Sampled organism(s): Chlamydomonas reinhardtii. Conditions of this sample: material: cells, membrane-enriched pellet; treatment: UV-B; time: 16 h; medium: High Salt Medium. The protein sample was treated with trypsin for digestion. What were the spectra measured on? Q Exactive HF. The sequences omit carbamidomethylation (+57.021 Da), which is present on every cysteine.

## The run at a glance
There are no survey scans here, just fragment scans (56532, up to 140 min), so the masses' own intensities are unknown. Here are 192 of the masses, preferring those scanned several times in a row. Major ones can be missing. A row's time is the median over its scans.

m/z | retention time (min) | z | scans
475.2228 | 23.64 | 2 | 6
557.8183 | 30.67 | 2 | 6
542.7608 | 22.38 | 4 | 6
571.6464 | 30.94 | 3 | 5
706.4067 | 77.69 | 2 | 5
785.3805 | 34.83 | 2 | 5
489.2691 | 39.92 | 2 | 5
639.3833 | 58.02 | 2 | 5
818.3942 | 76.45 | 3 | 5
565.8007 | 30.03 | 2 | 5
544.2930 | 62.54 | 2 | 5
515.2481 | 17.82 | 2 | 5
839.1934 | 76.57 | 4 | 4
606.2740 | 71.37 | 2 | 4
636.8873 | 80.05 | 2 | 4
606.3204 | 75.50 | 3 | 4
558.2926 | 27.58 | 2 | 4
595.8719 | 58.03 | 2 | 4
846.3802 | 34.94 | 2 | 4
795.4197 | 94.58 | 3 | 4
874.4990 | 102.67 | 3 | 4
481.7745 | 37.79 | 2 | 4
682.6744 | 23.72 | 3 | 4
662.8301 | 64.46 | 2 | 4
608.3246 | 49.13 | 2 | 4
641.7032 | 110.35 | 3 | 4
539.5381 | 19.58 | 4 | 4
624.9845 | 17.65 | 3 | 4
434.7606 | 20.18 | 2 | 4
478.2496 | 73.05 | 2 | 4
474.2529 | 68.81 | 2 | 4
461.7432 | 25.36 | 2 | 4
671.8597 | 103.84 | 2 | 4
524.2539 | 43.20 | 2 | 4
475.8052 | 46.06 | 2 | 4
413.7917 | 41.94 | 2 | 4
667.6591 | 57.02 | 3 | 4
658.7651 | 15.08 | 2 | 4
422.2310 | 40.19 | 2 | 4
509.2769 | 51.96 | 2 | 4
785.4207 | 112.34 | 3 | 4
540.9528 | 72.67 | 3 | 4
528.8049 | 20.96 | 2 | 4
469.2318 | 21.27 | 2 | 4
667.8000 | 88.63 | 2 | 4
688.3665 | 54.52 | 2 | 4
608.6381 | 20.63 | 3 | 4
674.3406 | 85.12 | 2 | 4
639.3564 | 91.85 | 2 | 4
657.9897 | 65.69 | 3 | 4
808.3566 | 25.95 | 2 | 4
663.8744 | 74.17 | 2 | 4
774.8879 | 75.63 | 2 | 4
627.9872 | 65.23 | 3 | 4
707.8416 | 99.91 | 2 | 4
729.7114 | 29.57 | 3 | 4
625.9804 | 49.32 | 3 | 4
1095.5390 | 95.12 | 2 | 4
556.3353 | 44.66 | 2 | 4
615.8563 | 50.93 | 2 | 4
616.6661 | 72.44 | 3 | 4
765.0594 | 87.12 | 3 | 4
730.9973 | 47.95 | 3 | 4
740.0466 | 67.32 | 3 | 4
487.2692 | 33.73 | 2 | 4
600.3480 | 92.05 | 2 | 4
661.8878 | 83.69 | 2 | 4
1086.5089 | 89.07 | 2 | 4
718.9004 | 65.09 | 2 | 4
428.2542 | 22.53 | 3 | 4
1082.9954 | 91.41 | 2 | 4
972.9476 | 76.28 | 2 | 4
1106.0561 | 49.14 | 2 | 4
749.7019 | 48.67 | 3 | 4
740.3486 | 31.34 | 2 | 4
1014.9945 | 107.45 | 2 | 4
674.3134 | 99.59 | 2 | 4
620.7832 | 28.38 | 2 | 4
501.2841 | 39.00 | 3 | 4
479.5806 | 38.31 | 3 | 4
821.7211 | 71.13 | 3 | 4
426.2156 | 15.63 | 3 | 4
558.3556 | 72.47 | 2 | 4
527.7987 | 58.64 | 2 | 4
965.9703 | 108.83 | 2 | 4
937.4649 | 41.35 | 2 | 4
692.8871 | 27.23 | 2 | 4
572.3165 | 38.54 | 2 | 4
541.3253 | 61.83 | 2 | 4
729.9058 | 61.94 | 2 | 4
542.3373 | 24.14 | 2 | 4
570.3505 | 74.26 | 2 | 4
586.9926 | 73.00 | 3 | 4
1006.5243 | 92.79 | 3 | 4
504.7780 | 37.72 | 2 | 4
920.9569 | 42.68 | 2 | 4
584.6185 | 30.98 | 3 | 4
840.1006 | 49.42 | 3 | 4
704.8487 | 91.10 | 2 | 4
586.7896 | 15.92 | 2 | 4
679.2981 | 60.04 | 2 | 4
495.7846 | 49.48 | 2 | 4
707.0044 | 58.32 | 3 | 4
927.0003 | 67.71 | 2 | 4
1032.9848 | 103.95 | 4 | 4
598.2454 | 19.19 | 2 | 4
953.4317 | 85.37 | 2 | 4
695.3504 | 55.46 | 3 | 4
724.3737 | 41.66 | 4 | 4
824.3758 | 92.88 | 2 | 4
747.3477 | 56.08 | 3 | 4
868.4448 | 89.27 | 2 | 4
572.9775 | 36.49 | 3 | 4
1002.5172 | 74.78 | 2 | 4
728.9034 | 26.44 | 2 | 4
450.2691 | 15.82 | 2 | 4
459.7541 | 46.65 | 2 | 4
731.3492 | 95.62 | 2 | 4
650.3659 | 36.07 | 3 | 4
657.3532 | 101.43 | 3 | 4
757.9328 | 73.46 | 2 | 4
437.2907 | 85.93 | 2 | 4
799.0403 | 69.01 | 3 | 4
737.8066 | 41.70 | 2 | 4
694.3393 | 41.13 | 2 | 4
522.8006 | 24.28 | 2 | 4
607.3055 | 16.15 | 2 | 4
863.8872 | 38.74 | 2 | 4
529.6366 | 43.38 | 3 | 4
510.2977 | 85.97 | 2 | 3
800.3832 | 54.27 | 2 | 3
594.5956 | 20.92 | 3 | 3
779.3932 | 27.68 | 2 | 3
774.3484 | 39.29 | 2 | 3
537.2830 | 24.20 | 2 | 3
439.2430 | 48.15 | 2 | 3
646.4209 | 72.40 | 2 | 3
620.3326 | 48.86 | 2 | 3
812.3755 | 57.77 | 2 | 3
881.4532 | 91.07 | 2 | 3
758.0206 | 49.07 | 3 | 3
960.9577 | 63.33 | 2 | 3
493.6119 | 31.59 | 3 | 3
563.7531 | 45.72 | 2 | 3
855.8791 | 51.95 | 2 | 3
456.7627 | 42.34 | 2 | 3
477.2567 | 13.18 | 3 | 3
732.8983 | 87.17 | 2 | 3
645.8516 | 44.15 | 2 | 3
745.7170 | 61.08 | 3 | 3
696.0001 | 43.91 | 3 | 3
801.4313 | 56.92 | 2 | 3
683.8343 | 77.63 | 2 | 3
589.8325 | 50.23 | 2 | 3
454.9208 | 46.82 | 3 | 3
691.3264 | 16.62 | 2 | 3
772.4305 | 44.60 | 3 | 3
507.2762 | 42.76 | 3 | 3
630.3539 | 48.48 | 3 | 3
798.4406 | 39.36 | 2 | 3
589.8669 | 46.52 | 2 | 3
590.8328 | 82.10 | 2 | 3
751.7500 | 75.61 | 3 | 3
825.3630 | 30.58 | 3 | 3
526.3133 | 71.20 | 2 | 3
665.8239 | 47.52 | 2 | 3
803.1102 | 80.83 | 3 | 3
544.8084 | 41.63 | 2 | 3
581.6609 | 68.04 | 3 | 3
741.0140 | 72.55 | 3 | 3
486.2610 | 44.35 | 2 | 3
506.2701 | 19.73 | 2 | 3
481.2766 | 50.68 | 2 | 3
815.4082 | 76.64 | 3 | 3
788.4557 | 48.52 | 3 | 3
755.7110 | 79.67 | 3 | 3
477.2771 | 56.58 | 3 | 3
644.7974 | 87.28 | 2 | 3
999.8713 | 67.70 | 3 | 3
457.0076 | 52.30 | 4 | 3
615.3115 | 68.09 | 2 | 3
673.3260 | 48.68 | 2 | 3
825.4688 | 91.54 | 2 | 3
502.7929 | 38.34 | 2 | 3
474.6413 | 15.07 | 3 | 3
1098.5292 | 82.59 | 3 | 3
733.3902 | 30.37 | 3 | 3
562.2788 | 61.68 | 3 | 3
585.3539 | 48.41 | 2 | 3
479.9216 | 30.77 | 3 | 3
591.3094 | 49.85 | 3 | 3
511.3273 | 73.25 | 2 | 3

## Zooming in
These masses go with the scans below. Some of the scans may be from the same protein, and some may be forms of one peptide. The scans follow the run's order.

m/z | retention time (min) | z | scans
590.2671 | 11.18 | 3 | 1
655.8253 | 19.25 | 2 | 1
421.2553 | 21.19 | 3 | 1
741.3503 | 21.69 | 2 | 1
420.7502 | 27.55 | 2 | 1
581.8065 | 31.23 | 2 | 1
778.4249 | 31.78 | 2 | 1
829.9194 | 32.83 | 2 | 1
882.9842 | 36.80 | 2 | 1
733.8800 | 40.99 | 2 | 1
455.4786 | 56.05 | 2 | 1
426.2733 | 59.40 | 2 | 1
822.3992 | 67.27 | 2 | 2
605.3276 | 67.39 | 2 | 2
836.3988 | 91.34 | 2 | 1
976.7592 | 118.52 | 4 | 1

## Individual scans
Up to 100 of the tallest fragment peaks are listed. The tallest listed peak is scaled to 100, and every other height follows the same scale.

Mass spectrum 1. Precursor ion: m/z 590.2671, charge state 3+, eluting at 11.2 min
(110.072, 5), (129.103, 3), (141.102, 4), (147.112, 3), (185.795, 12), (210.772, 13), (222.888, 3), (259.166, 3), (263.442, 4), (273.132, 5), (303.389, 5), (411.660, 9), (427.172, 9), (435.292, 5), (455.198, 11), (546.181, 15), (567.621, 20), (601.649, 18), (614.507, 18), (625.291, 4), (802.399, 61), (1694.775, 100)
Fragment annotation: nothing assigned
Proposed sequence: unknown

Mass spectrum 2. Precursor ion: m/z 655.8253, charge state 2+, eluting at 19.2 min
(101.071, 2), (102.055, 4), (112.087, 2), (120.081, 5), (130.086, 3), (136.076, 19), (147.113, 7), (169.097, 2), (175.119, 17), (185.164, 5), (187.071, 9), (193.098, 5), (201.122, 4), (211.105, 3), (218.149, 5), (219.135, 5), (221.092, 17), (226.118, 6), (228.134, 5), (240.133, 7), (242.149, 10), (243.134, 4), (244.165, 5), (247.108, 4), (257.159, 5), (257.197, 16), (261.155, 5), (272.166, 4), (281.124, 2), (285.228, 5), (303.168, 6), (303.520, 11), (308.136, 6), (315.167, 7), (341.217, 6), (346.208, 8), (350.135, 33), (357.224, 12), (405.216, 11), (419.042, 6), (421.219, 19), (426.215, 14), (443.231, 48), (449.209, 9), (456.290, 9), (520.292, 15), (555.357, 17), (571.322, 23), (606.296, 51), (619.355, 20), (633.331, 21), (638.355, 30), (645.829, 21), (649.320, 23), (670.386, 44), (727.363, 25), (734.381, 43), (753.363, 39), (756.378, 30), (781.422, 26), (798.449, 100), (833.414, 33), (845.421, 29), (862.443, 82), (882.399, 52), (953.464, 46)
Fragment annotation: 175.119 = y1+ +R, 421.219 = y3+ +VM[Oxidation], 520.292 = y4+ +V, 619.355 = y5+ +V, 734.381 = y6+ +D, 862.443 = y7+ +Q, 221.092 = b2+ +YG, 350.135 = b3+ +E, 449.209 = b4+ +V, 357.224 = y3-CH4SO+, 456.290 = y4-CH4SO+, 555.357 = y5-CH4SO+, 670.386 = y6-CH4SO+, 798.449 = y7-CH4SO+, 845.421 = y7-NH3+, 193.098 = a2+, 101.071 = imm Q, 102.055 = imm E, 112.087 = imm R-NH3, 136.076 = imm Y
Proposed sequence: YGEVQDVVVM[Oxidation]R - 0.99
Source protein: RRM domain-containing protein (CHLRE_12g560300v5, A0A2K3D5I3)

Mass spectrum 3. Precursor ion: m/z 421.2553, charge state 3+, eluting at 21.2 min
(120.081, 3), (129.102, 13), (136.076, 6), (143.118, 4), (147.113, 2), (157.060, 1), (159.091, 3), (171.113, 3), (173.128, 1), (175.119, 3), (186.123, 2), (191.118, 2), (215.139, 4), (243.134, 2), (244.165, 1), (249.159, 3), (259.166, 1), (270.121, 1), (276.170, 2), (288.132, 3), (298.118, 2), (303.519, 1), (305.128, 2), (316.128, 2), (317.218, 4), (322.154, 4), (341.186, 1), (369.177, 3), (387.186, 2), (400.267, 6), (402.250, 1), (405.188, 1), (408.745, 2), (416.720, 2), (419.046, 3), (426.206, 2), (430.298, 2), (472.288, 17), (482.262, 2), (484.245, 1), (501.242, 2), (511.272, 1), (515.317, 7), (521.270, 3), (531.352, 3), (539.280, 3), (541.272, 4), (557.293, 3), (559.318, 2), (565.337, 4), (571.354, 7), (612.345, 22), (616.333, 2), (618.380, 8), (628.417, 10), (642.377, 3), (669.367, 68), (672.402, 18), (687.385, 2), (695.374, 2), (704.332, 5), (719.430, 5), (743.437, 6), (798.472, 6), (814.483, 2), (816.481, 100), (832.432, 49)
Fragment annotation: 147.113 = y1+ +K, 317.218 = y3+ +GI, 430.298 = y4+ +I, 531.352 = y5+ +T, 618.380 = y6+ +S, 719.430 = y7+ +T, 816.481 = y8+ +P, 408.745 = y8++, 171.113 = b2+ +VA, 129.102 = y1-H2O+, 798.472 = y8-H2O+, 143.118 = a2+, 387.186 = internal-PTST, 557.293 = internal-PTSTIG, 120.081 = imm F
Proposed sequence: VAFKPTSTIGIK - 0.99
Source protein: Chorismate synthase (CHLRE_03g145747v5, A0A2K3DVB7)

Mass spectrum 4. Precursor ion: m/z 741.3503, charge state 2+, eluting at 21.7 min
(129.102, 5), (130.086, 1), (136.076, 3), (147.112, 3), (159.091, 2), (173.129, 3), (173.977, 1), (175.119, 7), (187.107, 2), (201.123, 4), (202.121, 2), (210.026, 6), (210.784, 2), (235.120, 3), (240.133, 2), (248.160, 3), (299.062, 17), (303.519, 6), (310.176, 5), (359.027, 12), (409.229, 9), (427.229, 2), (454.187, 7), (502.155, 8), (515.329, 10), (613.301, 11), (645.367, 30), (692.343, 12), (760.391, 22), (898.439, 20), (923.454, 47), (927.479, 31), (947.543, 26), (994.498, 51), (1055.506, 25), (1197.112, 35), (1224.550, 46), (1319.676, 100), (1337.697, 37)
Fragment annotation: 175.119 = y1+ +R, 645.367 = y7+, 760.391 = y8+ +D, 923.454 = y9+ +Y, 994.498 = y10+ +A, 1224.550 = y12+ +DD, 187.107 = b2+ +VS, 240.133 = b3-H2O+, 136.076 = imm Y
Proposed sequence: VSADDAYDGALASAR - 0.99
Source protein: Protein kinase domain-containing protein (CHLRE_17g734250v5, A0A2K3CR86)

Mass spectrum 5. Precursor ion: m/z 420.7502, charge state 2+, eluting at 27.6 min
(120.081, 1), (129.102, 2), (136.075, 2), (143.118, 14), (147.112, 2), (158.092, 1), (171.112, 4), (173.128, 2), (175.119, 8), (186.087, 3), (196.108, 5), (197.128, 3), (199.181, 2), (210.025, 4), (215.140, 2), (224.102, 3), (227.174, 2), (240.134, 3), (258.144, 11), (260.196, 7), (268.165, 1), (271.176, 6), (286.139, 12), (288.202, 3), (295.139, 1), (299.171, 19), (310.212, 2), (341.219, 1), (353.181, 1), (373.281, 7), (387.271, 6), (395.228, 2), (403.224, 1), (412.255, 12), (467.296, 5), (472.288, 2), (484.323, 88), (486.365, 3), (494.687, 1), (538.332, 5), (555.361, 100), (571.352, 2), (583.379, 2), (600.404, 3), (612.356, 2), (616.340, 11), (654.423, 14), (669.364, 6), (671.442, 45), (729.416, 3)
Fragment annotation: 175.119 = y1+ +R, 288.202 = y2+ +L, 387.271 = y3+ +V, 484.323 = y4+ +P, 555.361 = y5+ +A, 654.423 = y6+ +V, 286.139 = b3+ +[Formyl]-TGV, 158.092 = y1-NH3+, 271.176 = y2-NH3+, 467.296 = y4-NH3+, 538.332 = y5-NH3+, 258.144 = a3+, 143.118 = internal-VA-CO, 171.112 = internal-VA, 197.128 = internal-PV, 268.165 = internal-VAP, 310.212 = internal-PVL
Proposed sequence: [Formyl]-TGVAPVLR - 0.85; alternatively another sequence or form - 0.15
Source protein: Photosystem I reaction center subunit XI, chloroplastic (CHLRE_12g486300v5, A8IL32)

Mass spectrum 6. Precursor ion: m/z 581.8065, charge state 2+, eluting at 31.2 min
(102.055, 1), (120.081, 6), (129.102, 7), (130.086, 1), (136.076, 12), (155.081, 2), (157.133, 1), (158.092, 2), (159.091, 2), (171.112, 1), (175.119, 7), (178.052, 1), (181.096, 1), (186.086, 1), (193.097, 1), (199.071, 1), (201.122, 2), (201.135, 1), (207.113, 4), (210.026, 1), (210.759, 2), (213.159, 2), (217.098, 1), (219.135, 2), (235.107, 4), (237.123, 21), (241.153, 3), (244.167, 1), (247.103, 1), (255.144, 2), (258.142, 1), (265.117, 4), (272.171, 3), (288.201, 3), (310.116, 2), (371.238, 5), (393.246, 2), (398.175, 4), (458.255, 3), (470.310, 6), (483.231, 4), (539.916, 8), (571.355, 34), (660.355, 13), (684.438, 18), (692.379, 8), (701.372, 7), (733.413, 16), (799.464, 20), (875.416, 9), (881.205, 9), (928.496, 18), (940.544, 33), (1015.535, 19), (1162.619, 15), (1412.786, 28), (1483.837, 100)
Fragment annotation: 175.119 = y1+ +R, 272.171 = y2+ +P, 371.238 = y3+ +V, 470.310 = y4+ +V, 571.355 = y5+ +T, 684.438 = y6+ +I, 799.464 = y7+ +D, 928.496 = y8+ +E, 1015.535 = y9+ +S, 235.107 = b2+ +FS, 158.092 = y1-NH3+, 255.144 = y2-NH3+, 217.098 = b2-H2O+, 207.113 = a2+, 102.055 = imm E, 120.081 = imm F
Proposed sequence: FSEDITVVPR - 0.99
Source protein: Palmitoyl-protein thioesterase 1 (CHLRE_16g678213v5, A0A2K3CVV7)

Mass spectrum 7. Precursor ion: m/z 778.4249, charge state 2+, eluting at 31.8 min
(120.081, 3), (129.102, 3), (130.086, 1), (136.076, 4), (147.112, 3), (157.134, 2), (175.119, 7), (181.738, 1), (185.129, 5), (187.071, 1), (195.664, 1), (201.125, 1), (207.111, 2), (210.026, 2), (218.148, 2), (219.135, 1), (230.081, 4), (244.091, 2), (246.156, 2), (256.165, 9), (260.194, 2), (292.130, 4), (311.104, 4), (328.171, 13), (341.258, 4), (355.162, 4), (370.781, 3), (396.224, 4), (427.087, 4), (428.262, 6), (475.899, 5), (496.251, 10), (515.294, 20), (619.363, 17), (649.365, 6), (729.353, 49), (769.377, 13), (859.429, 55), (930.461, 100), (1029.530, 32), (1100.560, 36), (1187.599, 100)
Fragment annotation: 175.119 = y1+ +R, 428.262 = y4+ +PGV, 515.294 = y5+ +S, 859.429 = y9+, 930.461 = y10+ +A, 1029.530 = y11+ +V, 1100.560 = y12+ +A, 1187.599 = y13+ +S, 185.129 = b2+ +LA, 256.165 = b3+ +A, 157.134 = a2+, 201.125 = internal-IS
Proposed sequence: LAAISAVAGATDSPGVR - 0.99
Source protein: EF-hand domain-containing protein (CHLRE_03g197500v5, A0A2K3DYQ5)

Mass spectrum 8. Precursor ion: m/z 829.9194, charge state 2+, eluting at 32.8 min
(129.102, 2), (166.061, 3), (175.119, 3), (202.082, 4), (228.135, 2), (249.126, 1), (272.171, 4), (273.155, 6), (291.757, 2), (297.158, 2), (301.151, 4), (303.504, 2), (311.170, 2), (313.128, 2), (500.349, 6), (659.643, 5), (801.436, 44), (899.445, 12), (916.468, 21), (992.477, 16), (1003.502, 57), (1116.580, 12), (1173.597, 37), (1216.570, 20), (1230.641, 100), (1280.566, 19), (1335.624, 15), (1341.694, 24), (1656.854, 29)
Fragment annotation: 175.119 = y1+ +R, 500.349 = y4+ +IVI, 801.436 = y7+ +GED, 916.468 = y8+ +N[Deamidated], 1003.502 = y9+ +S, 1116.580 = y10+ +L, 1173.597 = y11+ +G, 1230.641 = y12+ +G, 202.082 = b3+ +SGG, 301.151 = b4+ +V, 899.445 = y8-NH3+, 273.155 = a4+, 228.135 = internal-VQ
Proposed sequence: SGGVQGGLSN[Deamidated]GEDIVIR - 0.98
Source protein: Chorismate synthase (CHLRE_03g145747v5, A0A2K3DVB7)

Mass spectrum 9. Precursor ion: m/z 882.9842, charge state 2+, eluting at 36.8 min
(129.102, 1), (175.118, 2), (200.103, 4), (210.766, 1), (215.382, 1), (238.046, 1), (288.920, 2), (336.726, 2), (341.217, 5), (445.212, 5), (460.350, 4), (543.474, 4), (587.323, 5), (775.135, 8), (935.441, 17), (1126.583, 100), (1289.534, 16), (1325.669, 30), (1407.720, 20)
Fragment annotation: 175.118 = y1+ +R, 587.323 = y7+, 1126.583 = y12+, 1325.669 = y14+ +AQ, 341.217 = b3+ +VLQ, 1407.720 = y15-NH3+, 200.103 = internal-AQ
Proposed sequence: VLQVAQPEVVDAAAAGAR - 0.90
Source protein: Protein kinase domain-containing protein (CHLRE_17g734250v5, A0A2K3CR86)

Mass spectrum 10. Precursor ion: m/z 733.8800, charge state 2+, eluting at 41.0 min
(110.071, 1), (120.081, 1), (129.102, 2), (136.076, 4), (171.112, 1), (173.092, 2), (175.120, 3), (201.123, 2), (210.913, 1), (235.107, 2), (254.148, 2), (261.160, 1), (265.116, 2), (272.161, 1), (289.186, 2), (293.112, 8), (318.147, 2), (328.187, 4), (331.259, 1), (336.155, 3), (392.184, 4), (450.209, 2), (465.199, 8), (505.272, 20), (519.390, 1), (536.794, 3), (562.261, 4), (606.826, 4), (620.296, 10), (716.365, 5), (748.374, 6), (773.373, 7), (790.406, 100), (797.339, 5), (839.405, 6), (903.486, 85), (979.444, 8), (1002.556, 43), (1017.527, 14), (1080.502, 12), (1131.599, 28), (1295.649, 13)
Fragment annotation: 175.120 = y1+ +R, 505.272 = y5+, 620.296 = y6+ +D, 790.406 = y8+ +GL, 903.486 = y9+ +L, 1002.556 = y10+ +V, 1131.599 = y11+ +E, 173.092 = b2+ +TA, 336.155 = b3+ +Y, 465.199 = b4+ +E, 773.373 = y8-NH3+, 318.147 = b3-H2O+, 716.365 = b7-H2O+, 171.112 = internal-LG, 235.107 = internal-AY, 265.116 = internal-YE-CO, 293.112 = internal-YE, 392.184 = internal-YEV, 136.076 = imm Y
Proposed sequence: TAYEVLGLDTAASR - 0.99
Source protein: J domain-containing protein (CHLRE_04g213985v5, A0A2K3DT94)

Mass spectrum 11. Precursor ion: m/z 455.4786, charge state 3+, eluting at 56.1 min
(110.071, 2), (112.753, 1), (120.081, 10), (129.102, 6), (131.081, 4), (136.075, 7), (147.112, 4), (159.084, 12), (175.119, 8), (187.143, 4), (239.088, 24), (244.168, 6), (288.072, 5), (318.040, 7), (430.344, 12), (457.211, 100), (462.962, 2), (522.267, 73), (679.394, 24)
Fragment annotation: nothing assigned
Proposed sequence: unidentified

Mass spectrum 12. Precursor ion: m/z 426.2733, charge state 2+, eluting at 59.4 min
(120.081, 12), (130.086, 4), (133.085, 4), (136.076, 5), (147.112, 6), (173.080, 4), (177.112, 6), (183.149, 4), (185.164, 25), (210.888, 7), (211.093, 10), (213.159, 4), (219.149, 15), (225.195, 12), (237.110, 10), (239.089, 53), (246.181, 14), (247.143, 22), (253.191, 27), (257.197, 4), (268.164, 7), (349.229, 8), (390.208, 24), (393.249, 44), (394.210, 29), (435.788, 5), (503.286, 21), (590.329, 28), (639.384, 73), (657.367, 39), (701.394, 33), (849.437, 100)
Fragment annotation: 147.112 = y1+ +K, 246.181 = y2+ +V, 393.249 = y3+ +F, 639.384 = y5+ +FV, 213.159 = b2+ +LV, 130.086 = y1-NH3+, 185.164 = a2+, 394.210 = internal-FVF, 120.081 = imm F
Proposed sequence: LVFVFVK - 0.55; alternatively another sequence or form - 0.45
Source protein: Uncharacterized protein (CHLRE_12g502050v5, A0A2K3D358), if the peptide is right

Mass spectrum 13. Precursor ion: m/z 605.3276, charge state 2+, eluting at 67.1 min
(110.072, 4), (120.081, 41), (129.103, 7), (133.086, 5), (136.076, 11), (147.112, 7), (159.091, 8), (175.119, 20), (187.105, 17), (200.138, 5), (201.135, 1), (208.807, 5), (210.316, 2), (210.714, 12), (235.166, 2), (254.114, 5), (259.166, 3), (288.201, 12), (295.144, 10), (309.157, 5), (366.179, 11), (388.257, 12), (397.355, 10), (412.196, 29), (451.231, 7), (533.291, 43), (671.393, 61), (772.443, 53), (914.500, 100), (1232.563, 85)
Fragment annotation: 147.112 = y1+ +K, 388.257 = y4+ +GAL, 671.393 = y6+ +PW, 772.443 = y7+ +T, 914.500 = y9+ +AA, 295.144 = b2+ +FF, 366.179 = b3+ +A, 129.103 = y1-H2O+, 412.196 = internal-PWGA, 120.081 = imm F, 159.091 = imm W
Proposed sequence: FFAATPWGALK picked at isotope +1 - 0.99
Source protein: Cryptochrome DASH (CHLRE_02g078939v5, A0A2K3E0E6)

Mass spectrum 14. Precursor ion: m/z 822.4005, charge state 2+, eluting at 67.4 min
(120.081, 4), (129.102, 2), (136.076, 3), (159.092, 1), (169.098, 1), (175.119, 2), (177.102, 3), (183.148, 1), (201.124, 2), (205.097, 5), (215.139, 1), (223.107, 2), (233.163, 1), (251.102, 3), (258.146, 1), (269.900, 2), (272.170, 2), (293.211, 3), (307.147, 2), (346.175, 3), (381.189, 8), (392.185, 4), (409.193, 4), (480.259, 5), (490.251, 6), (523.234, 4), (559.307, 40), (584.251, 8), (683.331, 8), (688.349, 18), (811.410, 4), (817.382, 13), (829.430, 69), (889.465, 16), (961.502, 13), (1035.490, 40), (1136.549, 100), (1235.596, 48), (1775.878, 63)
Fragment annotation: 559.307 = y5+, 688.349 = y6+ +E, 817.382 = y7+ +E, 1035.490 = y9+ +FA, 1136.549 = y10+ +T, 1235.596 = y11+ +V, 205.097 = b2+ +GF, 409.193 = b4+ +GF, 129.102 = y1-H2O+, 258.146 = y2-H2O+, 683.331 = y12-NH3++, 490.251 = b5-H2O+, 177.102 = a2+, 381.189 = a4+, 201.124 = internal-VT, 120.081 = imm F
Proposed sequence: GFGFVTFAEEPSVEK - 0.99
Source protein: RRM domain-containing protein (CHLRE_12g560300v5, A0A2K3D5I3)

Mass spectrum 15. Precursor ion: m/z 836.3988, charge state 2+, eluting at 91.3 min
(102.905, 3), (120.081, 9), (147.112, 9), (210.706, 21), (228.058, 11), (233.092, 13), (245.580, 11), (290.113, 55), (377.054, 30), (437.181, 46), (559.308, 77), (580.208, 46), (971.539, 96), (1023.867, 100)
Fragment annotation: 147.112 = y1+ +K, 559.308 = y5+, 233.092 = b2+ +[Formyl]-GF, 290.113 = b3+ +G, 437.181 = b4+ +F, 120.081 = imm F
Proposed sequence: [Formyl]-GFGFVTFAEEPSVEK - 0.40; alternatively another sequence or form - 0.60
Source protein: RRM domain-containing protein (CHLRE_12g560300v5, A0A2K3D5I3), if the peptide is right

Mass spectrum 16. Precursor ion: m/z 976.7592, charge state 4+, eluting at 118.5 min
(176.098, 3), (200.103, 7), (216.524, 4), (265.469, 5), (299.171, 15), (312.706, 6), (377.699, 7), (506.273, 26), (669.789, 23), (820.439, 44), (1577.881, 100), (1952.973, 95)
Fragment annotation: 506.273 = y4+, 820.439 = y7+ +SNL, 1577.881 = y14+, 200.103 = b2+ +AQ, 299.171 = b3+ +V
Proposed sequence: AQVISPVNGDPFVGM[Oxidation]LETPVTSAPIVATYLSNLPAYR - 0.60; alternatively another sequence or form - 0.40
Source protein: Photosystem I reaction center subunit XI, chloroplastic (CHLRE_12g486300v5, A8IL32), if the peptide is right

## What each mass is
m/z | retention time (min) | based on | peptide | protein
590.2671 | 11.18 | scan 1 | no label | -
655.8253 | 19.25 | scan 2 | YGEVQDVVVM[Oxidation]R | RRM domain-containing protein (A0A2K3D5I3)
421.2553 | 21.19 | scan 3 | VAFKPTSTIGIK | Chorismate synthase (A0A2K3DVB7)
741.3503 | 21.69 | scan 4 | VSADDAYDGALASAR | Protein kinase domain-containing protein (A0A2K3CR86)
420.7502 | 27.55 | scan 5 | [Formyl]-TGVAPVLR | Photosystem I reaction center subunit XI, chloroplastic (A8IL32)
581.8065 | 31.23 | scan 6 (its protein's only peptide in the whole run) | FSEDITVVPR | Palmitoyl-protein thioesterase 1 (A0A2K3CVV7) (rests on one peptide)
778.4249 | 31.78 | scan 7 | LAAISAVAGATDSPGVR | EF-hand domain-containing protein (A0A2K3DYQ5)
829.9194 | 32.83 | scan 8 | SGGVQGGLSN[Deamidated]GEDIVIR | Chorismate synthase (A0A2K3DVB7)
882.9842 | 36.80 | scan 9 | VLQVAQPEVVDAAAAGAR | Protein kinase domain-containing protein (A0A2K3CR86)
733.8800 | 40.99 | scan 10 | TAYEVLGLDTAASR | J domain-containing protein (A0A2K3DT94)
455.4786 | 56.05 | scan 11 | no label | -
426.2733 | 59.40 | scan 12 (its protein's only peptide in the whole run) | LVFVFVK (uncertain) | Uncharacterized protein (A0A2K3D358), if the peptide is right (rests on one peptide)
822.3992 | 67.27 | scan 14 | GFGFVTFAEEPSVEK | RRM domain-containing protein (A0A2K3D5I3)
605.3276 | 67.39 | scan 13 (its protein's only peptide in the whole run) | FFAATPWGALK picked at isotope +1 | Cryptochrome DASH (A0A2K3E0E6) (rests on one peptide)
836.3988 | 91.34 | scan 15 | [Formyl]-GFGFVTFAEEPSVEK (only a guess) | RRM domain-containing protein (A0A2K3D5I3), if the peptide is right
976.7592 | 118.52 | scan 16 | AQVISPVNGDPFVGM[Oxidation]LETPVTSAPIVATYLSNLPAYR (uncertain) | Photosystem I reaction center subunit XI, chloroplastic (A8IL32), if the peptide is right

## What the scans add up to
- Scans 2 and 14: 2 peptides of RRM domain-containing protein (CHLRE_12g560300v5, A0A2K3D5I3). These scans cover residues 38-48 and 144-158 of its 307 residues. Scan 15 may belong here too.
- Scans 3 and 8: 2 peptides of Chorismate synthase (CHLRE_03g145747v5, A0A2K3DVB7). These scans cover residues 310-338 of its 411 residues.
- Scans 4 and 9: 2 peptides of Protein kinase domain-containing protein (CHLRE_17g734250v5, A0A2K3CR86). These scans cover residues 986-1000 and 1226-1243 of its 1502 residues.